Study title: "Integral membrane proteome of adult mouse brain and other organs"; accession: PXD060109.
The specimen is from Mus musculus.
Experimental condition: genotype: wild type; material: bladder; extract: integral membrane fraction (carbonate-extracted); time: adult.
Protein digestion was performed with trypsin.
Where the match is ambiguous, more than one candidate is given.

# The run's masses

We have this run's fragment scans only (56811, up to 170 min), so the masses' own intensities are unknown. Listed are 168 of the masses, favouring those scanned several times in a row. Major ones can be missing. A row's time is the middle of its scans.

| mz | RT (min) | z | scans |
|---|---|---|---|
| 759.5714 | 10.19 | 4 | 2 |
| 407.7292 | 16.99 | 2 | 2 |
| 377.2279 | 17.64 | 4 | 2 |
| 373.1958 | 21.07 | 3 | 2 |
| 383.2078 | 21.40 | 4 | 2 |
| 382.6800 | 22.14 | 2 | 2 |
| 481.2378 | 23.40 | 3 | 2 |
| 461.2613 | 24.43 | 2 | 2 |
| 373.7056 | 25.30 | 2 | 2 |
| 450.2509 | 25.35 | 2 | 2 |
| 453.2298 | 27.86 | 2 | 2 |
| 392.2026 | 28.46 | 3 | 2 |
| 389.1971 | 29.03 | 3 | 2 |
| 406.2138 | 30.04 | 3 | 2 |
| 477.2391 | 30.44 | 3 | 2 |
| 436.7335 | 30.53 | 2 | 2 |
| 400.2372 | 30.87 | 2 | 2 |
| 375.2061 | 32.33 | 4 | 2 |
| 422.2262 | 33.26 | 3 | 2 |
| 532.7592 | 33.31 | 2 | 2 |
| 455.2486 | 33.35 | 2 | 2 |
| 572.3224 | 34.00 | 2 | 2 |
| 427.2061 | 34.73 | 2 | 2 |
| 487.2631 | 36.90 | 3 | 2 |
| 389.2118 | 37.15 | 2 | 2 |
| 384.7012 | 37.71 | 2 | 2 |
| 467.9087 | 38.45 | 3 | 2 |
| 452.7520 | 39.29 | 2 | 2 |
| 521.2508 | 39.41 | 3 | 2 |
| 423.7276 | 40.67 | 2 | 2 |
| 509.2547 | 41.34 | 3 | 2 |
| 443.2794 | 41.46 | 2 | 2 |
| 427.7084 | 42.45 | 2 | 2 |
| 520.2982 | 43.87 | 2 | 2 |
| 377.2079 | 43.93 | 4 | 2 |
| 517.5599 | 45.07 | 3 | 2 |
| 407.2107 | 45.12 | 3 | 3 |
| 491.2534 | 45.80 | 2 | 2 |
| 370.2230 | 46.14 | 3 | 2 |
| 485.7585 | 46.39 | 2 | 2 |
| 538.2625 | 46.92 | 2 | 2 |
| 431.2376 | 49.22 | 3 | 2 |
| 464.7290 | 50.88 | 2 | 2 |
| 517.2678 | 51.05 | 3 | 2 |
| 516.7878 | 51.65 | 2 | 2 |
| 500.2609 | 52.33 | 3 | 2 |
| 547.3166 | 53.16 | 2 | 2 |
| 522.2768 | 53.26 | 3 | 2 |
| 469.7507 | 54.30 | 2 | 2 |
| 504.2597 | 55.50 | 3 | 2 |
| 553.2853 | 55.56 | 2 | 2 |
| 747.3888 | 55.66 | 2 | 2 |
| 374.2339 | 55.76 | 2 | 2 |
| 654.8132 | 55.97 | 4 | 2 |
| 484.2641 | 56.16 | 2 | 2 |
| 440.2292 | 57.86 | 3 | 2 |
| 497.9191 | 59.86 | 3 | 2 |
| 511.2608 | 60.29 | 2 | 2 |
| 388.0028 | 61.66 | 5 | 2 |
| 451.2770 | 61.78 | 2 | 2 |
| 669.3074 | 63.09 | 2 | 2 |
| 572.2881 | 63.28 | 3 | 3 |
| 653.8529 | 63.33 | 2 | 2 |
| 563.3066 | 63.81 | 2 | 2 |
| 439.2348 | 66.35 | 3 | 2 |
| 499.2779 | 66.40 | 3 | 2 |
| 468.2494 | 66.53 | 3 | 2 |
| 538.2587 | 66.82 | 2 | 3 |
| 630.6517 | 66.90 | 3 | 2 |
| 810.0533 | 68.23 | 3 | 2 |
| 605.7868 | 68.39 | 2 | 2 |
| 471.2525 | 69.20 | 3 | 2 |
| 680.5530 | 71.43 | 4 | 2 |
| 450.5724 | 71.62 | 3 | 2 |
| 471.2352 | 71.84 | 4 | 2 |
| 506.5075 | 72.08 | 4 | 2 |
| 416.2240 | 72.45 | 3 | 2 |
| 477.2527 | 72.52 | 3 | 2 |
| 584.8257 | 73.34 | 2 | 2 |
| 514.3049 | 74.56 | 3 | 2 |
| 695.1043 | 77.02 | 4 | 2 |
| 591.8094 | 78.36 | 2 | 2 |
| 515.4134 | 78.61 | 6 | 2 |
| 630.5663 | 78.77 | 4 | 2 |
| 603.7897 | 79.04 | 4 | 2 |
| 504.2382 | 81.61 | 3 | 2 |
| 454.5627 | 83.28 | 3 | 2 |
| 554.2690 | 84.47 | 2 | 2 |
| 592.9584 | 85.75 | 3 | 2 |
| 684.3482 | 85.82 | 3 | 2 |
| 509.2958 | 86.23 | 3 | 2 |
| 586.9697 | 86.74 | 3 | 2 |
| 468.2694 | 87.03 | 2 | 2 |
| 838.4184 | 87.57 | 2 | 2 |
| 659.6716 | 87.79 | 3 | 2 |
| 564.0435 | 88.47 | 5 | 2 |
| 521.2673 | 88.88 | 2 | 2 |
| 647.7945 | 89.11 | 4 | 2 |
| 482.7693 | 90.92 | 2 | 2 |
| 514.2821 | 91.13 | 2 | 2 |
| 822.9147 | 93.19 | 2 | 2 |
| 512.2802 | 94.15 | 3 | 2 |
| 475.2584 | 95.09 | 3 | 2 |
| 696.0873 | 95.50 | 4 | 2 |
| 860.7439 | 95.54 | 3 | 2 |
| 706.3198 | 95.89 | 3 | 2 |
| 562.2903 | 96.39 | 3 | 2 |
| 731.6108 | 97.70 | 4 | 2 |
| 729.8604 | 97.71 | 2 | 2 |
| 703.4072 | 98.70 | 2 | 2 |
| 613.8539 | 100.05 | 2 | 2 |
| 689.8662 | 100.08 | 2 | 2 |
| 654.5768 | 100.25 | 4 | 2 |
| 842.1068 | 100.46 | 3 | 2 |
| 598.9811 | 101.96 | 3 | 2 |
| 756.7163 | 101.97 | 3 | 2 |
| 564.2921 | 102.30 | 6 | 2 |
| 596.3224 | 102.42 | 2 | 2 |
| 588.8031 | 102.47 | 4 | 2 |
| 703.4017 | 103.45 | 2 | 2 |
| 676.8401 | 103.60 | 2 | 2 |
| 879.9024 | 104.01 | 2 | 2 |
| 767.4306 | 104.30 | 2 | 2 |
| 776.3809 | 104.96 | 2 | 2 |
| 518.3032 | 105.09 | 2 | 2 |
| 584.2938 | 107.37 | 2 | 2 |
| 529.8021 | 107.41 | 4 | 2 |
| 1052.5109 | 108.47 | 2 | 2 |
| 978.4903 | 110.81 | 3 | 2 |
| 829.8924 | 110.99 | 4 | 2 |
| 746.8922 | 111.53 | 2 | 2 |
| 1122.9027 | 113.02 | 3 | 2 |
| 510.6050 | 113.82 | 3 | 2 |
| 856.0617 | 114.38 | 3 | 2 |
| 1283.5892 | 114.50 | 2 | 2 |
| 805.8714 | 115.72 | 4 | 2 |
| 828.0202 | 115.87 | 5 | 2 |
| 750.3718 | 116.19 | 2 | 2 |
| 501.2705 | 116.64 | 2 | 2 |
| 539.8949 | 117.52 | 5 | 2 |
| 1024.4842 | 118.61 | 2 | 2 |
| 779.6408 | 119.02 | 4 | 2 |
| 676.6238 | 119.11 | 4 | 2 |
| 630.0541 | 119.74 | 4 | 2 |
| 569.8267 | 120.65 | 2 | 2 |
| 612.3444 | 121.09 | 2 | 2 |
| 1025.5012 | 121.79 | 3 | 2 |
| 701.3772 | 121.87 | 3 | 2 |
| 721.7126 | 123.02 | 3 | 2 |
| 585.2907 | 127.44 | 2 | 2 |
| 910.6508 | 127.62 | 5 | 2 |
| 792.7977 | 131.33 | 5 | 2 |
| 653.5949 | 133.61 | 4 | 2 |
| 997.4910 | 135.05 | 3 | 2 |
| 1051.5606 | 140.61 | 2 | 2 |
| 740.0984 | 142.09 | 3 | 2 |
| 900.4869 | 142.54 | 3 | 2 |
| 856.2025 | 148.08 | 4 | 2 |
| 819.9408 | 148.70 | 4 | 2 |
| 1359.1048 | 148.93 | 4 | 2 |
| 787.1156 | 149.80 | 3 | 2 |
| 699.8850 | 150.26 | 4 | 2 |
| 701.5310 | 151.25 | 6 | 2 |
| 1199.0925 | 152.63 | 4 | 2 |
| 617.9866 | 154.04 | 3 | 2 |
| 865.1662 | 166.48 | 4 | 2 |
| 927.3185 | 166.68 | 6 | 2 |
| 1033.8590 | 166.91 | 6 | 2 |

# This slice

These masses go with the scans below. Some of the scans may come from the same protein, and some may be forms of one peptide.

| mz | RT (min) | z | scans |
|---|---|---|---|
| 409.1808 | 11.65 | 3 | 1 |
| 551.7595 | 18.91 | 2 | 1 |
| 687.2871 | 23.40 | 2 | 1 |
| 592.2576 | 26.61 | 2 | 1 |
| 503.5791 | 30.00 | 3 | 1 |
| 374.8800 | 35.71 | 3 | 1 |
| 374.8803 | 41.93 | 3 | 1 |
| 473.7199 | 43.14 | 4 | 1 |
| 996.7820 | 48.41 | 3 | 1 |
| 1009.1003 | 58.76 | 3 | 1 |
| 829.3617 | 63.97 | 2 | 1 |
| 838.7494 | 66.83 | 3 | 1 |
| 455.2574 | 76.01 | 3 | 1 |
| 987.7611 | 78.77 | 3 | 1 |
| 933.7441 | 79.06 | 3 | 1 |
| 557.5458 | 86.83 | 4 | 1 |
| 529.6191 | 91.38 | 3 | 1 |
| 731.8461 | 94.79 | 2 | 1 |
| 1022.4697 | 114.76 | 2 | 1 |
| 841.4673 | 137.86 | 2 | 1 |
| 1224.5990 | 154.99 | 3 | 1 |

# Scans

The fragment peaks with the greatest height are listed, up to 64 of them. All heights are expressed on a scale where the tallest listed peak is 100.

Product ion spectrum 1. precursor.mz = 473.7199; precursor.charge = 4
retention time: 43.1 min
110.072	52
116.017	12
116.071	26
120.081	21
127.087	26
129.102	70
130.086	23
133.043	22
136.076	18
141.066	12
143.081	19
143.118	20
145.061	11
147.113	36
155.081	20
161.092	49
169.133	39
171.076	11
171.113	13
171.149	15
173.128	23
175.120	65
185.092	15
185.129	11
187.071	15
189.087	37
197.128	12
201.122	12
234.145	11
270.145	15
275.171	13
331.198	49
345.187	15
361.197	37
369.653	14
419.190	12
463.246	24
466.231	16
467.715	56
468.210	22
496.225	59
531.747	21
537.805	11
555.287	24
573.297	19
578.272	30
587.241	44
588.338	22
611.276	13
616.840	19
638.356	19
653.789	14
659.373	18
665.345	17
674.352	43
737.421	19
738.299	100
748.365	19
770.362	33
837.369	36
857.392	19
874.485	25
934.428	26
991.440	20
Putative IDs:
  TSIRDPC(cam)AGPVC(cam)DC(cam)KR, 0.99
Source protein: Voltage-dependent calcium channel subunit alpha-2/delta-1 (Cacna2d1, O08532)
What each peak is:
ion	m/z
imm. C(cam)	133.043
a2	161.092
b2-H2O	171.076
y1	175.120
b2	189.087
y5^2	369.653
y6^2	419.190
y3	463.246
y7^2	467.715
y8^2	496.225
y9^2	531.747
b5-H2O	555.287
b5	573.297
y4	578.272
y5	738.299
y6	837.369
y7	934.428
y8	991.440

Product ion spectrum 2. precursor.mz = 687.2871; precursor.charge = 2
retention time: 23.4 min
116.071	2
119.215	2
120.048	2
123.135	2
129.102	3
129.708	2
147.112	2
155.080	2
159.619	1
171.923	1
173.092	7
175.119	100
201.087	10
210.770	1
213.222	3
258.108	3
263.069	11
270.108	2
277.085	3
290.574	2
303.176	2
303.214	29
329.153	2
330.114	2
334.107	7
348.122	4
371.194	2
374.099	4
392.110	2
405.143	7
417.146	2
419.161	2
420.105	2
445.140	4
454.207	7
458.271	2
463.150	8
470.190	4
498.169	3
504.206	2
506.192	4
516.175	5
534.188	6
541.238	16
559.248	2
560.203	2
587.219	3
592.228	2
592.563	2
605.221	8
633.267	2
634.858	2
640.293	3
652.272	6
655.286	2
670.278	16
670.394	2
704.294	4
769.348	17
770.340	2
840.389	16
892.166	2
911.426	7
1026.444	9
Putative IDs:
  AEM(ox)DAAVESC(triox)KR, 0.90
Source protein: Methylmalonate-semialdehyde/malonate-semialdehyde dehydrogenase [acylating], mitochondrial (Aldh6a1, Q9EQ20)
What each peak is:
ion	m/z
a2	173.092
y1	175.119
b2	201.087
int DAA	258.108
int M(ox)D	263.069
int EM(ox)	277.085
y2	303.214
b3-H2O	330.114
int M(ox)DA	334.107
b3	348.122
int AAVE	371.194
int EM(ox)D-H2O	374.099
int EM(ox)D	392.110
int M(ox)DAA	405.143
b4-H2O	445.140
y3	454.207
b4	463.150
b5-CH4SO	470.190
a5	506.192
b5-H2O	516.175
b5	534.188
y4	541.238
b6-H2O	587.219
b6	605.221
b7-CH4SO	640.293
y5-H2O	652.272
precursor-CH4SO^2	655.286
y5	670.278
b7	704.294
y6	769.348
y7	840.389
y8	911.426
y9	1026.444

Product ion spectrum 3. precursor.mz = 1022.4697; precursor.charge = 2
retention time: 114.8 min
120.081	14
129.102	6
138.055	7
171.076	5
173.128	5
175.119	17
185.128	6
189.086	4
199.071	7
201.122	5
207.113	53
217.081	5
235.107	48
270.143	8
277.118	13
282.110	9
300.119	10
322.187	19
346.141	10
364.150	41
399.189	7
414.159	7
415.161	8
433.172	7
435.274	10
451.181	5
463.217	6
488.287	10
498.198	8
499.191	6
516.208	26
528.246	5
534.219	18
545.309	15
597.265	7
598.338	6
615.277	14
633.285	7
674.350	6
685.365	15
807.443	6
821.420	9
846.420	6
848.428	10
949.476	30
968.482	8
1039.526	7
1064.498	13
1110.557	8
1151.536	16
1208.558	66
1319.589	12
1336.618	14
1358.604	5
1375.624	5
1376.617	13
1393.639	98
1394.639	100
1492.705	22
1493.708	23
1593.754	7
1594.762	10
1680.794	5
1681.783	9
Putative IDs:
  SFESTVGQGSDTYSYIFR, 0.99
Source protein: Cation-dependent mannose-6-phosphate receptor (M6pr, P24668)
What each peak is:
ion	m/z
imm. F	120.081
int ST-H2O	171.076
int TV-CO	173.128
y1	175.119
int ST	189.086
int ES-H2O	199.071
int TV	201.122
a2	207.113
int ES	217.081
b2	235.107
int FE	277.118
y2	322.187
b3-H2O	346.141
b3	364.150
b4-H2O	433.172
y3	435.274
b4	451.181
b5-H2O	534.219
y4	598.338
b6-H2O	633.285
y5	685.365
y6	848.428
y7	949.476
y8	1064.498
y9	1151.536
y10	1208.558
y11-NH3	1319.589
y11	1336.618
y12-H2O	1375.624
y12-NH3	1376.617
y12	1393.639
y12 iso1	1394.639
y13	1492.705
y13 iso1	1493.708
y14	1593.754
y14 iso1	1594.762
y15	1680.794

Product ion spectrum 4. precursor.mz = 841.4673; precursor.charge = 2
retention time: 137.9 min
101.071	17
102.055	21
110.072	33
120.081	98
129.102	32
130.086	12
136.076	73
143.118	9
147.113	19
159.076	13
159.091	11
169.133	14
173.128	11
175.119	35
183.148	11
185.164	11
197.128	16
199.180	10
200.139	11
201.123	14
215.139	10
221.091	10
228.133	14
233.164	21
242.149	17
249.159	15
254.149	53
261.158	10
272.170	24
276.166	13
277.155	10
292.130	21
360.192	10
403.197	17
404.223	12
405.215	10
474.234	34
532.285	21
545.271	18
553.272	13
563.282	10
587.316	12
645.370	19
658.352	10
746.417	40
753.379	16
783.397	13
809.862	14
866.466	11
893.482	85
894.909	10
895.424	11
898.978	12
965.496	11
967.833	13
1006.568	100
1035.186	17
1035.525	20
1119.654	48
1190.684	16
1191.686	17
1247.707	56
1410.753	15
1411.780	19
Putative IDs:
  ASLYGAILFTLQQTR, 0.99
Source protein: Trimeric intracellular cation channel type A (Tmem38a, Q3TMP8)
What each peak is:
ion	m/z
imm. Q	101.071
imm. F	120.081
imm. Y	136.076
b2	159.076
int SL-CO	173.128
y1	175.119
int TL-H2O	197.128
int SL	201.123
int TL	215.139
int YG	221.091
int LF-CO	233.164
int LQ	242.149
int LY-CO	249.159
b3-H2O	254.149
int LF	261.158
y2	276.166
int LY	277.155
int YGA	292.130
y3	404.223
int LYGA	405.215
b5-H2O	474.234
y4	532.285
b6-H2O	545.271
b6	563.282
y5	645.370
b7-H2O	658.352
y6	746.417
y7	893.482
y8	1006.568
y9	1119.654
y10	1190.684
y10 iso1	1191.686
y11	1247.707
y12	1410.753

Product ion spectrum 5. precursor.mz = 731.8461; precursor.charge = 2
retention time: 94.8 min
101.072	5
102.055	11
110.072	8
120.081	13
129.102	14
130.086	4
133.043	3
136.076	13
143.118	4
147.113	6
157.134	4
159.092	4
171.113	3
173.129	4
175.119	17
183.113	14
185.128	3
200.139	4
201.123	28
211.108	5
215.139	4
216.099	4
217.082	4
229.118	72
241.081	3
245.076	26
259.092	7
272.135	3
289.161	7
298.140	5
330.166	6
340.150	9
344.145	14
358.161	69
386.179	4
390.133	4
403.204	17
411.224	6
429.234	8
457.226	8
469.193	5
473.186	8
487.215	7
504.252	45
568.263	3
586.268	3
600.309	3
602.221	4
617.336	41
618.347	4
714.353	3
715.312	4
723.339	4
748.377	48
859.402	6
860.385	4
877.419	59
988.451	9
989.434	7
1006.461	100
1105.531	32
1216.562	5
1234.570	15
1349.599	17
Putative IDs:
  IDEVEEMLTNNR, 0.99
Source protein: NADH dehydrogenase [ubiquinone] iron-sulfur protein 2, mitochondrial (Ndufs2, Q91WD5)
What each peak is:
ion	m/z
imm. E	102.055
y1	175.119
a2	201.123
b2-H2O	211.108
int LT	215.139
int TN	216.099
int DE-CO	217.082
b2	229.118
int EE-H2O	241.081
int DE	245.076
int EE	259.092
y2-NH3	272.135
y2	289.161
a3	330.166
b3-H2O	340.150
int DEV	344.145
b3	358.161
y3-NH3	386.179
int EEM	390.133
y3	403.204
a4	429.234
b4	457.226
int DEVE	473.186
y4	504.252
b5-H2O	568.263
b5	586.268
y5-NH3	600.309
y5	617.336
b6	715.312
precursor-NH3^2	723.339
y6	748.377
y7-H2O	859.402
y7-NH3	860.385
y7	877.419
y8-H2O	988.451
y8-NH3	989.434
y8	1006.461
y9	1105.531
y10-H2O	1216.562
y10	1234.570
y11	1349.599

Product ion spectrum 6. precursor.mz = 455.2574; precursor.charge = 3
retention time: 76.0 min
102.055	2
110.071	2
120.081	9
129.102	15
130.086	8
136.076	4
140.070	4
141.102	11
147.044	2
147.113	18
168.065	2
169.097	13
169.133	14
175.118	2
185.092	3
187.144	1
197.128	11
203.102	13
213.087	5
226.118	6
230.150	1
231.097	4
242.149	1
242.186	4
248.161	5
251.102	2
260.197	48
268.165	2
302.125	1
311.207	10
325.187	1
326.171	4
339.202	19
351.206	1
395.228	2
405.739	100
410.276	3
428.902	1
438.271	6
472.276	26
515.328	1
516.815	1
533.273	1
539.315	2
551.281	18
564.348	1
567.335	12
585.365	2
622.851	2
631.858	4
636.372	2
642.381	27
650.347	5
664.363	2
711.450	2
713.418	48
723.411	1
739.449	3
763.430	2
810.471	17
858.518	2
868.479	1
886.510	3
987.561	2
Putative IDs:
  TETIRPASIFTK, 0.99
Source protein: Carnitine O-palmitoyltransferase 2, mitochondrial (Cpt2, P52825)
What each peak is:
ion	m/z
imm. E	102.055
imm. F	120.081
y1-H2O	129.102
y1-NH3	130.086
y1	147.113
a2	203.102
b2-H2O	213.087
y2-H2O	230.150
b2	231.097
y2	248.161
y3	395.228
y9^2	516.815
y10^2	567.335
y11-H2O^2	622.851
y11^2	631.858
y7	763.430
Likely co-fragmented peptide: VPAGLPDLK (2+), giving b2 197.128, y2 260.197, b3 268.165, b4 325.187, b5 438.271, y4 472.276, y6 642.381, b7 650.347, y7 713.418, y8 810.471

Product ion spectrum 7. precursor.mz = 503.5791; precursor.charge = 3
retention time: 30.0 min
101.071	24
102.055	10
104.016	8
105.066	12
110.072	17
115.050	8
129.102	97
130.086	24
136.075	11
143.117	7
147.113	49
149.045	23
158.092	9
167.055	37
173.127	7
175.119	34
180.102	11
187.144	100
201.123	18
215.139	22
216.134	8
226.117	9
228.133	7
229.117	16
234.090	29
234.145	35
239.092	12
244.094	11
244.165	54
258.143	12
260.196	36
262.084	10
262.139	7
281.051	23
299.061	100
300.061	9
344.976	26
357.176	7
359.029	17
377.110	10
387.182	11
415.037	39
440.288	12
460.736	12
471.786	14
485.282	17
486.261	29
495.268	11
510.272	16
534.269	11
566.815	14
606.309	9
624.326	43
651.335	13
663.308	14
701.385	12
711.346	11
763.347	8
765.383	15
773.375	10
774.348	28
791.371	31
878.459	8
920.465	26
Putative IDs:
  SC(pam)DLVGEKDKESK, 0.90
Source protein: Cation-dependent mannose-6-phosphate receptor (M6pr, P24668)
What each peak is:
ion	m/z
imm. E	102.055
y1-H2O	129.102
y1-NH3	130.086
y1	147.113
y2-H2O	216.134
a2	234.090
y2	234.145
b2	262.084
b3	377.110
y8^2	460.736
y9^2	510.272
y10^2	566.815
y5	606.309
y11^2	624.326
y12^2	711.346
y8	920.465

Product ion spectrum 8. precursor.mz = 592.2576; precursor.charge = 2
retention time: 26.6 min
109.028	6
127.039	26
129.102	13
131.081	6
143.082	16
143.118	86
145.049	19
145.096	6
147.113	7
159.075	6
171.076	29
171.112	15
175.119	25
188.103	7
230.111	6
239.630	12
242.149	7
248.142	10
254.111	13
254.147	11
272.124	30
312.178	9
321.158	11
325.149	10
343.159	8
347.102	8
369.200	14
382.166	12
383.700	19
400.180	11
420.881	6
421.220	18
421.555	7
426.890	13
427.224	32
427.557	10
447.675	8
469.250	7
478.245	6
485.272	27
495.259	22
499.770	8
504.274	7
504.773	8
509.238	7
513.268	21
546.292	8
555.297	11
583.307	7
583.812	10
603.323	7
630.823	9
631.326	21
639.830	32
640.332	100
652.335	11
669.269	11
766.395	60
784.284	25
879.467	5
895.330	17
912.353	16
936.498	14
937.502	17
Putative IDs:
  GTIQDC(cam)STC(pam)K, 0.40
  something else, 0.60
Source protein: Integrin alpha-1 (Itga1, Q3V3R4), if the peptide is right
What each peak is:
ion	m/z
y1-H2O	129.102
a2	131.081
y1	147.113
b2	159.075
b3-H2O	254.147
y2	321.158
y7-H2O^2	447.675
y4	509.238
y5	669.269
y7-NH3	895.330
y7	912.353

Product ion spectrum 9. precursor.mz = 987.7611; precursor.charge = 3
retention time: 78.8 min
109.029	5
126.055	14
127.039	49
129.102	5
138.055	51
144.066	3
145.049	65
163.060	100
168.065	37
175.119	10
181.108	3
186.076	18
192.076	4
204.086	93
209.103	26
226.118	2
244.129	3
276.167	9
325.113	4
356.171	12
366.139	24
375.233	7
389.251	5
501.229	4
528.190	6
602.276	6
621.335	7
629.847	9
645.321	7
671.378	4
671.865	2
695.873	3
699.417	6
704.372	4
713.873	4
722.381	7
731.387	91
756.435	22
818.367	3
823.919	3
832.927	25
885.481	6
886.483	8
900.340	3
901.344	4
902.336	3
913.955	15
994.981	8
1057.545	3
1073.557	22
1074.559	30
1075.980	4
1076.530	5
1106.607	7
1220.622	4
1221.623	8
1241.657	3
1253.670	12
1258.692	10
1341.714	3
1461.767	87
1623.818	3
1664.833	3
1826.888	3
Putative IDs:
  AHFSSLN(HexNAc2Hex8)LTIR, 0.90
Source protein: Integrin alpha-1 (Itga1, Q3V3R4)
What each peak is:
ion	m/z
ox HexNAc fragment	138.055
ox HexNAc fragment	144.066
ox HexNAc-2H2O	168.065
y1	175.119
a2	181.108
ox HexNAc-H2O	186.076
ox HexNAc	204.086
b2	209.103
b3	356.171
ox HexHexNAc	366.139
y3	389.251
ox Hex2HexNAc	528.190
Y0^2	629.847
Y1^2	731.387
Y2^2	832.927
y8-NH3	886.483
Y3^2	913.955
Y4^2	994.981
Y0	1258.692
Y1	1461.767
Y2	1664.833
Y3	1826.888

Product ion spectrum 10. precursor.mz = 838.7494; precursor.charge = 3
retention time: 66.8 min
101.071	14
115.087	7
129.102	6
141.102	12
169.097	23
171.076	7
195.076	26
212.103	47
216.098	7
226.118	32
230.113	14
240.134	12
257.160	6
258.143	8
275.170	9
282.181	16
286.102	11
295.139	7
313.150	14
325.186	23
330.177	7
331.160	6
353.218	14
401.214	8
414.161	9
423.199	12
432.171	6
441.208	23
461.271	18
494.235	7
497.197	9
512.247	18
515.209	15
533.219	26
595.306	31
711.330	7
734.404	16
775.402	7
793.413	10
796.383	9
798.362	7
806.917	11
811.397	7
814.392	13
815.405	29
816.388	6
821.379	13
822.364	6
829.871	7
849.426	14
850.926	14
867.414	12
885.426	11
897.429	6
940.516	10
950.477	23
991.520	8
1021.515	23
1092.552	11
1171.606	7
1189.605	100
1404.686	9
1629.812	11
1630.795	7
Putative IDs:
  DSTQTPAIAPQSQPAATDSSVSVQK, 0.99
Source protein: Carnitine O-palmitoyltransferase 2, mitochondrial (Cpt2, P52825)
What each peak is:
ion	m/z
imm. Q	101.071
y1-H2O	129.102
int PA-CO	141.102
int PA	169.097
int TQ-H2O	212.103
int QS	216.098
int PQ	226.118
int TQ	230.113
int PAA	240.134
y2-H2O	257.160
y2-NH3	258.143
y2	275.170
int PAI	282.181
b3-H2O	286.102
int PQS-H2O	295.139
int PQS	313.150
int TQT	331.160
int PAIA	353.218
b4-H2O	414.161
b4	432.171
int PQSQ	441.208
y4	461.271
b5-H2O	515.209
b5	533.219
y12^2	595.306
y7	734.404
b8-H2O	796.383
b8	814.392
y16^2	815.405
y8	849.426
y17^2	850.926
b9-H2O	867.414
b9	885.426
y9	950.477
y20^2	991.520
y10	1021.515
y11	1092.552
y12	1189.605
y14	1404.686
y16	1629.812

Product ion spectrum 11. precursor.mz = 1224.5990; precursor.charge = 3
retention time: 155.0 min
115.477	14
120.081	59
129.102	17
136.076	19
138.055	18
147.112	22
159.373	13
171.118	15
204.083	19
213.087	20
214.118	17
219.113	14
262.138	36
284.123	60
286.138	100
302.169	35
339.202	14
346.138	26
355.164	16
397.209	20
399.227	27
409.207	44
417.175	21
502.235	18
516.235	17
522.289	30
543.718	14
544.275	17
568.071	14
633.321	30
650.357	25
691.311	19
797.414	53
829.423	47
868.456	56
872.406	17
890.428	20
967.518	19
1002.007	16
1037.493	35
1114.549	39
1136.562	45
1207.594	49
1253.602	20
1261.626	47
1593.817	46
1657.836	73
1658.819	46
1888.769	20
Putative IDs:
  DGLISFQEFVAFESVLC(cam)APDALFM(ox)VAFQLFDK as its M+1 isotope, 0.99
Source protein: Electrogenic aspartate/glutamate antiporter SLC25A13, mitochondrial (Slc25a13, Q9QXX4)
What each peak is:
ion	m/z
imm. F	120.081
y1-H2O	129.102
y1	147.112
int PD	213.087
int AF	219.113
y2	262.138
int APD	284.123
b3	286.138
int PDAL	397.209
b4	399.227
y3	409.207
y4	522.289
int PDALF	544.275
b6	633.321
y5	650.357
int PDALFM(ox)	691.311
y6	797.414
y14^2	829.423
y7	868.456
b8-H2O	872.406
b8	890.428
y8	967.518
b9	1037.493
y9	1114.549
b10	1136.562
b11	1207.594
y10	1261.626
y14-CH4SO	1593.817
y14	1657.836

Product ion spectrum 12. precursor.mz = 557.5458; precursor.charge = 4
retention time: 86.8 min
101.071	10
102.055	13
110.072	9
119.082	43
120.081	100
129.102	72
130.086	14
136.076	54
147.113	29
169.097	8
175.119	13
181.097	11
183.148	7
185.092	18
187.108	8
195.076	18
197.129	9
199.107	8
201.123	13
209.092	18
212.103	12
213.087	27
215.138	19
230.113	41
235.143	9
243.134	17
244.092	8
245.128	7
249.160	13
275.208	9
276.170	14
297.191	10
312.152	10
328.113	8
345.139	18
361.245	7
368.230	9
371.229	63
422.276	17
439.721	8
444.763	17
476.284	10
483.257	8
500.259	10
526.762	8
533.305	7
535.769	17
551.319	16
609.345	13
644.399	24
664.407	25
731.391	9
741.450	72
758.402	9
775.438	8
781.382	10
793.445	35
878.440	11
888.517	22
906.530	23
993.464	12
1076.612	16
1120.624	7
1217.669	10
Putative IDs:
  TQDPAKAPNSPDVLEIEFKK, 0.99
Source protein: Argininosuccinate synthase (Ass1, P16460)
What each peak is:
ion	m/z
imm. Q	101.071
imm. E	102.055
imm. F	120.081
y1-H2O	129.102
y1-NH3	130.086
y1	147.113
b2-H2O	212.103
b2-NH3	213.087
b2	230.113
y2	275.208
int PAK	297.191
b3-NH3	328.113
b3	345.139
int PAKA	368.230
y3	422.276
y7-H2O^2	444.763
y4-H2O	533.305
y4	551.319
y10^2	609.345
y5	664.407
y13^2	758.402
y6-H2O	775.438
y6	793.445
y7-H2O	888.517
y7	906.530
b10-NH3	993.464
y9	1120.624
y10	1217.669

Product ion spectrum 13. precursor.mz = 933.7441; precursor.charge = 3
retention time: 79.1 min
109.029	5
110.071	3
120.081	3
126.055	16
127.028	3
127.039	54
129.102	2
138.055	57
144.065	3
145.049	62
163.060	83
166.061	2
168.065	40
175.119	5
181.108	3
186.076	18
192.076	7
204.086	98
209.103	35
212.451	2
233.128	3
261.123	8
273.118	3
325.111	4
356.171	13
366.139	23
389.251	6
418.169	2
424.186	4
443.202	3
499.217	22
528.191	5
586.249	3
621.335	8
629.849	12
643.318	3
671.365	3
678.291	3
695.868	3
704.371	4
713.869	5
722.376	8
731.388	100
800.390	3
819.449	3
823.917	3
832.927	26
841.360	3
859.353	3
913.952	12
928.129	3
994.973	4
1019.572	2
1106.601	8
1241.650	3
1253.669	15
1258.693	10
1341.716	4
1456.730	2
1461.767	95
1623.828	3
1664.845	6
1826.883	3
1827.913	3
Putative IDs:
  AHFSSLN(HexNAc2Hex7)LTIR, 0.90
Source protein: Integrin alpha-1 (Itga1, Q3V3R4)
What each peak is:
ion	m/z
imm. H	110.071
imm. F	120.081
ox HexNAc fragment	138.055
ox HexNAc fragment	144.065
ox HexNAc-2H2O	168.065
y1	175.119
a2	181.108
ox HexNAc-H2O	186.076
ox HexNAc	204.086
b2	209.103
b3	356.171
ox HexHexNAc	366.139
y3	389.251
b4	443.202
ox Hex2HexNAc	528.191
Y0^2	629.849
b6	643.318
Y1^2	731.388
Y2^2	832.927
Y3^2	913.952
Y4^2	994.973
Y0	1258.693
Y1	1461.767
Y2	1664.845

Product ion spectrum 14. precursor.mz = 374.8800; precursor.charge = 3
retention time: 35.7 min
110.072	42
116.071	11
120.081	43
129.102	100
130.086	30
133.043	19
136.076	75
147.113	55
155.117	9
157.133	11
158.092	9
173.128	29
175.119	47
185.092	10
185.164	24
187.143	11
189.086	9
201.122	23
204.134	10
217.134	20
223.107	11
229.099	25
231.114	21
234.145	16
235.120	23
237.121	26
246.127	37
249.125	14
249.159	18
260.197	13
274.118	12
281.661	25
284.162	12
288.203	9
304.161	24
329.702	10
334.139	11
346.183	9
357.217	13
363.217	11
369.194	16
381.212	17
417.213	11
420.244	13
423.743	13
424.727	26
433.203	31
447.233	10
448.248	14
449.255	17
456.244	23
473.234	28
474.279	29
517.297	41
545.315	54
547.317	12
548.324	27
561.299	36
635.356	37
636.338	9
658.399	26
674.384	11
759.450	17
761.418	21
Putative IDs:
  IYSTLAGNRK, 0.99
Source protein: Electrogenic aspartate/glutamate antiporter SLC25A13, mitochondrial (Slc25a13, Q9QXX4)
What each peak is:
ion	m/z
y1-H2O	129.102
y1-NH3	130.086
imm. Y	136.076
y1	147.113
a2	249.159
y6^2	329.702
y8^2	423.743
y4	474.279
y5	545.315
y6	658.399
y7	759.450

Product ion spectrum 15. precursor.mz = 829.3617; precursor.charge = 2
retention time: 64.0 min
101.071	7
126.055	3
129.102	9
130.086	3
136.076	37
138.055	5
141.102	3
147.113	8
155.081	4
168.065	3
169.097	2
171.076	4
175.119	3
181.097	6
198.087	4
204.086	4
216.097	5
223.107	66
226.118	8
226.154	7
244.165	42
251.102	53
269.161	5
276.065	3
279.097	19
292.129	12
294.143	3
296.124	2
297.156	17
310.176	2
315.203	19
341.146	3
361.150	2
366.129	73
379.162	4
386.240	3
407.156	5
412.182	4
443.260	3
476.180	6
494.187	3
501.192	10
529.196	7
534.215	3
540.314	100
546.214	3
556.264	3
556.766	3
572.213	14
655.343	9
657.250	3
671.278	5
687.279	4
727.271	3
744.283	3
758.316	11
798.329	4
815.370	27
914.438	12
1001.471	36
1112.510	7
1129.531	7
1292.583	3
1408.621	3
Putative IDs:
  SYDYQSVC(cam)DPGAAPK, 0.99
Source protein: Voltage-dependent calcium channel subunit alpha-2/delta-1 (Cacna2d1, O08532)
What each peak is:
ion	m/z
imm. Q	101.071
y1-H2O	129.102
y1-NH3	130.086
imm. Y	136.076
int AP-CO	141.102
y1	147.113
int PG	155.081
int AP	169.097
int QS-H2O	198.087
int QS	216.097
a2	223.107
int PGA	226.118
y2-H2O	226.154
y2	244.165
b2	251.102
int C(cam)D	276.065
int YD	279.097
int YQ	292.129
int PGAA	297.156
y3	315.203
int DPGA	341.146
int YQS-H2O	361.150
b3	366.129
int YQS	379.162
y4	386.240
int DYQ	407.156
y5	443.260
int DYQS	494.187
b4	529.196
y6	540.314
y11-H2O^2	556.264
y11-H2O^2 iso1	556.766
y7	655.343
b5	657.250
b6	744.283
y8	815.370
y9	914.438
y10	1001.471
y11-NH3	1112.510
y11	1129.531
y12	1292.583

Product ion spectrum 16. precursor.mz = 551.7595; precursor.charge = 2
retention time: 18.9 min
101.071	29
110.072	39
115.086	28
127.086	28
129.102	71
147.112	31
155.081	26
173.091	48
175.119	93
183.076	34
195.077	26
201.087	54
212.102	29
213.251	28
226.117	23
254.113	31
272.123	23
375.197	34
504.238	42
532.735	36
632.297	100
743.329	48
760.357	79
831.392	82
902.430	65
Putative IDs:
  EAAAQQEAER, 0.99
Source protein: TBC1 domain family member 20 (Tbc1d20, Q9D9I4)
What each peak is:
ion	m/z
imm. Q	101.071
a2	173.091
y1	175.119
b2-H2O	183.076
b2	201.087
b3-H2O	254.113
b3	272.123
y3	375.197
y4	504.238
y5	632.297
y6-NH3	743.329
y6	760.357
y7	831.392
y8	902.430

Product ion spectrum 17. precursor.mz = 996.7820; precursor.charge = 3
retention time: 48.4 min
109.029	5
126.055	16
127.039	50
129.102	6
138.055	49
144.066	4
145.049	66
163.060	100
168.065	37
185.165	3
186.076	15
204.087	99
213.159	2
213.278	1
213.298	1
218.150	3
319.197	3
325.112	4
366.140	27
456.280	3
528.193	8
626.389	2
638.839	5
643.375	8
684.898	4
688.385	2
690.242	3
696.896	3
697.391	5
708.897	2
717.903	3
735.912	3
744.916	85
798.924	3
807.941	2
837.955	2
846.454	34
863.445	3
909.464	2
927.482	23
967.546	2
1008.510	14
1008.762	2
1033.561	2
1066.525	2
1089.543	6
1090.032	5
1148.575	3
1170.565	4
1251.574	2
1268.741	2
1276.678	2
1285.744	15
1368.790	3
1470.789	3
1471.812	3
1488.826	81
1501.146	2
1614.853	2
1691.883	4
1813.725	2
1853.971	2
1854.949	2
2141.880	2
Putative IDs:
  VLKDAVNN(HexNAc2Hex8)ITAK, 0.90
Source protein: Voltage-dependent calcium channel subunit alpha-2/delta-1 (Cacna2d1, O08532)
What each peak is:
ion	m/z
y1-H2O	129.102
ox HexNAc fragment	138.055
ox HexNAc fragment	144.066
ox HexNAc-2H2O	168.065
a2	185.165
ox HexNAc-H2O	186.076
ox HexNAc	204.087
b2	213.159
y2	218.150
y3	319.197
ox HexHexNAc	366.140
b4	456.280
ox Hex2HexNAc	528.193
b6	626.389
Y0^2	643.375
Y1^2	744.916
Y2^2	846.454
y9-H2O	927.482
b9	967.546
Y4^2	1008.510
Y5^2	1089.543
Y0	1285.744
Y1	1488.826
Y3	1853.971

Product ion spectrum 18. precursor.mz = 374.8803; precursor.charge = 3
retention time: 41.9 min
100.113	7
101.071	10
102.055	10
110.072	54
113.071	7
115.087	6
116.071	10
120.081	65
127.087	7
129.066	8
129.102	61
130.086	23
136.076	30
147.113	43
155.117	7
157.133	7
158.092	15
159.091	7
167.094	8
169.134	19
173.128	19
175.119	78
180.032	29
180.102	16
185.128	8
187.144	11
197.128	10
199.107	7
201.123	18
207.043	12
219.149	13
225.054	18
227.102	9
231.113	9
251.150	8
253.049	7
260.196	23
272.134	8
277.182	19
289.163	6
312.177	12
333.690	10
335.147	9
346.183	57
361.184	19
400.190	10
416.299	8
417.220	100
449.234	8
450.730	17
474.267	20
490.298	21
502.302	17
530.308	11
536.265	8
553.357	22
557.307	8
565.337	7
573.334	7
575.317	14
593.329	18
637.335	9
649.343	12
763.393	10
Putative IDs:
  KIYSTLAGNR, 0.99
Source protein: Electrogenic aspartate/glutamate antiporter SLC25A13, mitochondrial (Slc25a13, Q9QXX4)
What each peak is:
ion	m/z
imm. Y	136.076
y1-NH3	158.092
y1	175.119
y2-NH3	272.134
y2	289.163
y3	346.183
y4-NH3	400.190
y4	417.220
b4-H2O	474.267
y5	530.308
a5	565.337
b5-H2O	575.317
b5	593.329

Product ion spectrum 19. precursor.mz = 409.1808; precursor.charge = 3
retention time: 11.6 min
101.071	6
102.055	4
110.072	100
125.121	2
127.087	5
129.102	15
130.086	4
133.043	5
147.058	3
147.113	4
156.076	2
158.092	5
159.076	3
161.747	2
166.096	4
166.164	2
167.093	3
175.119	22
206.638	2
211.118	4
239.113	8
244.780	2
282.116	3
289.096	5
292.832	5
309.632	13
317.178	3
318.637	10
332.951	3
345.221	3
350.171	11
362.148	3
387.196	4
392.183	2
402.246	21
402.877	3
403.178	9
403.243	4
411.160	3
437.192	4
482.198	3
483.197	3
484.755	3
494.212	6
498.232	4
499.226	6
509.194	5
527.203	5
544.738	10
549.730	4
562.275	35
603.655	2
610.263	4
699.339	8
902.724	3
Putative IDs:
  HTGGC(pam)HC(cam)GAVR, 0.90
Source protein: Centromere protein V (Cenpv, Q9CXS4)
What each peak is:
ion	m/z
imm. H	110.072
imm. C(cam)	133.043
y1-NH3	158.092
int TG	159.076
y1	175.119
a2	211.118
b2	239.113
int GGC(pam)	289.096
y3	345.221
y6^2	350.171
y4	402.246
precursor-H2O^3	403.178
y7^2	437.192
y9^2	494.212
b5-H2O	509.194
b5	527.203
y10^2	544.738
y5	562.275
y6	699.339

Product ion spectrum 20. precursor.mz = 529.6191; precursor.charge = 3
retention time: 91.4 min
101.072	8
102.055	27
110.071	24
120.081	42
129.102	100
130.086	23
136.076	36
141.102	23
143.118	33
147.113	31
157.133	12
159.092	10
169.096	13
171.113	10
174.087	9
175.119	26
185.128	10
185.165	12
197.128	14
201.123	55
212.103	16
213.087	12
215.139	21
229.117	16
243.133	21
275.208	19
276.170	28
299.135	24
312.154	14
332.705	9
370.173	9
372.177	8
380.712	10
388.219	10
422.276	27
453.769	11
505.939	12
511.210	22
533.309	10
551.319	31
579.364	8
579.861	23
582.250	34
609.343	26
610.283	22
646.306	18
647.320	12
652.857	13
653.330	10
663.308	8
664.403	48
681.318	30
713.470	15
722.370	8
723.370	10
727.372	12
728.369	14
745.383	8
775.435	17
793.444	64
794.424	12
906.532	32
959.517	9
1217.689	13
Relative to scan 12, the neutral mass is about 640.32 Da lighter. Recurring here: that scan's y2, y3, y4, y5, y6, y7, y10 and y10^2.
Putative IDs:
  APNSPDVLEIEFKK, 0.99
Source protein: Argininosuccinate synthase (Ass1, P16460)
What each peak is:
ion	m/z
imm. E	102.055
imm. F	120.081
y1-H2O	129.102
y1-NH3	130.086
a2	141.102
y1	147.113
b2	169.096
int PN	212.103
int PD	213.087
int LE-CO	215.139
int LE	243.133
y2	275.208
int FK	276.170
int PNS	299.135
int PDV	312.154
y5^2	332.705
b4	370.173
int EIE	372.177
y6-H2O^2	388.219
y3	422.276
y7^2	453.769
y13^3	505.939
y4-H2O	533.309
y4	551.319
b6	582.250
y10^2	609.343
int PNSPDV	610.283
y11^2	652.857
b7-H2O	663.308
y5	664.403
b7	681.318
y6-H2O	775.435
y6	793.444
y7	906.532
y10	1217.689

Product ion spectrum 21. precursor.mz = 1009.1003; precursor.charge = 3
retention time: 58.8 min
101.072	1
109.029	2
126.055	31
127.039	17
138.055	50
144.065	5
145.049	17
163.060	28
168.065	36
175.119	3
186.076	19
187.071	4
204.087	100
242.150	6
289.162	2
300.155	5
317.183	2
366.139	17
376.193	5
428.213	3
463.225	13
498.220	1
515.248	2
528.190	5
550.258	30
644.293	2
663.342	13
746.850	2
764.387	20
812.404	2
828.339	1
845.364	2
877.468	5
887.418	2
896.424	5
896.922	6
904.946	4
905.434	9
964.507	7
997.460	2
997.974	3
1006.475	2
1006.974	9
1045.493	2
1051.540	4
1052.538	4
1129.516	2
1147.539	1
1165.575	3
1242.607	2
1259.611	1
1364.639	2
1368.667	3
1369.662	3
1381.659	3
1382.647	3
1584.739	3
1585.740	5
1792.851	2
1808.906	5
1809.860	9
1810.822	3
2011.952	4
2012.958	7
Putative IDs:
  GELQSEN(HexNAc2Hex5)SSLTLSSSNR, 0.90
Source protein: Integrin alpha-1 (Itga1, Q3V3R4)
What each peak is:
ion	m/z
imm. Q	101.072
ox HexNAc fragment	138.055
ox HexNAc fragment	144.065
ox HexNAc-2H2O	168.065
y1	175.119
ox HexNAc-H2O	186.076
b2	187.071
ox HexNAc	204.087
int LQ	242.150
y2	289.162
b3	300.155
ox HexHexNAc	366.139
y3	376.193
b4	428.213
y4	463.225
b5-NH3	498.220
b5	515.248
ox Hex2HexNAc	528.190
y5	550.258
b6	644.293
y6	663.342
y14-NH3^2	746.850
y7	764.387
b8-NH3	828.339
b8	845.364
y8	877.468
Y0^2	904.946
y9	964.507
Y1^2	1006.475
y10	1051.540
y10 iso1	1052.538
y11	1165.575
b12	1259.611
y13-NH3	1364.639
y13	1381.659
Y1	2011.952
Y1 iso1	2012.958

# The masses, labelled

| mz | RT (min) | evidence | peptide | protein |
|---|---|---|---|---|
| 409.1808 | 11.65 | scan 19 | HTGGC(pam)HC(cam)GAVR | Cenpv |
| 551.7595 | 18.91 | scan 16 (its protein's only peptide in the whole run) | EAAAQQEAER | Tbc1d20 (rests on one peptide) |
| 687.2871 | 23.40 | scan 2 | AEM(ox)DAAVESC(triox)KR | Aldh6a1 |
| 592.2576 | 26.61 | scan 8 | GTIQDC(cam)STC(pam)K (only a guess) | Itga1, if the peptide is right |
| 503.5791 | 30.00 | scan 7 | SC(pam)DLVGEKDKESK | M6pr |
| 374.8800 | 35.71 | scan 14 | IYSTLAGNRK | Slc25a13 |
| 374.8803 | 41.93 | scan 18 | KIYSTLAGNR | Slc25a13 |
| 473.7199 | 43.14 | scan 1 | TSIRDPC(cam)AGPVC(cam)DC(cam)KR | Cacna2d1 |
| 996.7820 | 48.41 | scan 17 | VLKDAVNN(HexNAc2Hex8)ITAK | Cacna2d1 |
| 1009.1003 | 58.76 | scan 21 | GELQSEN(HexNAc2Hex5)SSLTLSSSNR | Itga1 |
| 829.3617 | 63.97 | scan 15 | SYDYQSVC(cam)DPGAAPK | Cacna2d1 |
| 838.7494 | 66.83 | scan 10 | DSTQTPAIAPQSQPAATDSSVSVQK | Cpt2 |
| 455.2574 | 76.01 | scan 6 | TETIRPASIFTK | Cpt2 |
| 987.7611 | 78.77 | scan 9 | AHFSSLN(HexNAc2Hex8)LTIR | Itga1 |
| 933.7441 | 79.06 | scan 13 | AHFSSLN(HexNAc2Hex7)LTIR | Itga1 |
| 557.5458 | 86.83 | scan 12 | TQDPAKAPNSPDVLEIEFKK | Ass1 |
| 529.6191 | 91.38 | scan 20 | APNSPDVLEIEFKK | Ass1 |
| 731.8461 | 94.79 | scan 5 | IDEVEEMLTNNR | Ndufs2 |
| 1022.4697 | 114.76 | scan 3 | SFESTVGQGSDTYSYIFR | M6pr |
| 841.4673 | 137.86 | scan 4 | ASLYGAILFTLQQTR | Tmem38a |
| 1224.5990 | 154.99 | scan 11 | DGLISFQEFVAFESVLC(cam)APDALFM(ox)VAFQLFDK as its M+1 isotope | Slc25a13 |

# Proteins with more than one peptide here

- Scans 1, 15 and 17: 3 peptides of Voltage-dependent calcium channel subunit alpha-2/delta-1 (Cacna2d1, O08532). These scans cover residues 317-328, 828-843 and 897-911 of its 1103 residues.
- Scans 3 and 7: 2 peptides of Cation-dependent mannose-6-phosphate receptor (M6pr, P24668). These scans cover residues 32-44 and 60-77 of its 278 residues.
- Scans 6 and 10: 2 peptides of Carnitine O-palmitoyltransferase 2, mitochondrial (Cpt2, P52825). These scans cover residues 390-414 and 499-510 of its 658 residues.
- Scans 9, 13 and 21: 2 peptides of Integrin alpha-1 (Itga1, Q3V3R4). These scans cover residues 1096-1123 of its 1179 residues. Scan 8 may belong here too.
- Scans 11, 14 and 18: 3 peptides of Electrogenic aspartate/glutamate antiporter SLC25A13, mitochondrial (Slc25a13, Q9QXX4). These scans cover residues 70-101 and 235-245 of its 676 residues.
- Scans 12 and 20: 2 peptides of Argininosuccinate synthase (Ass1, P16460). These scans cover residues 210-229 of its 412 residues.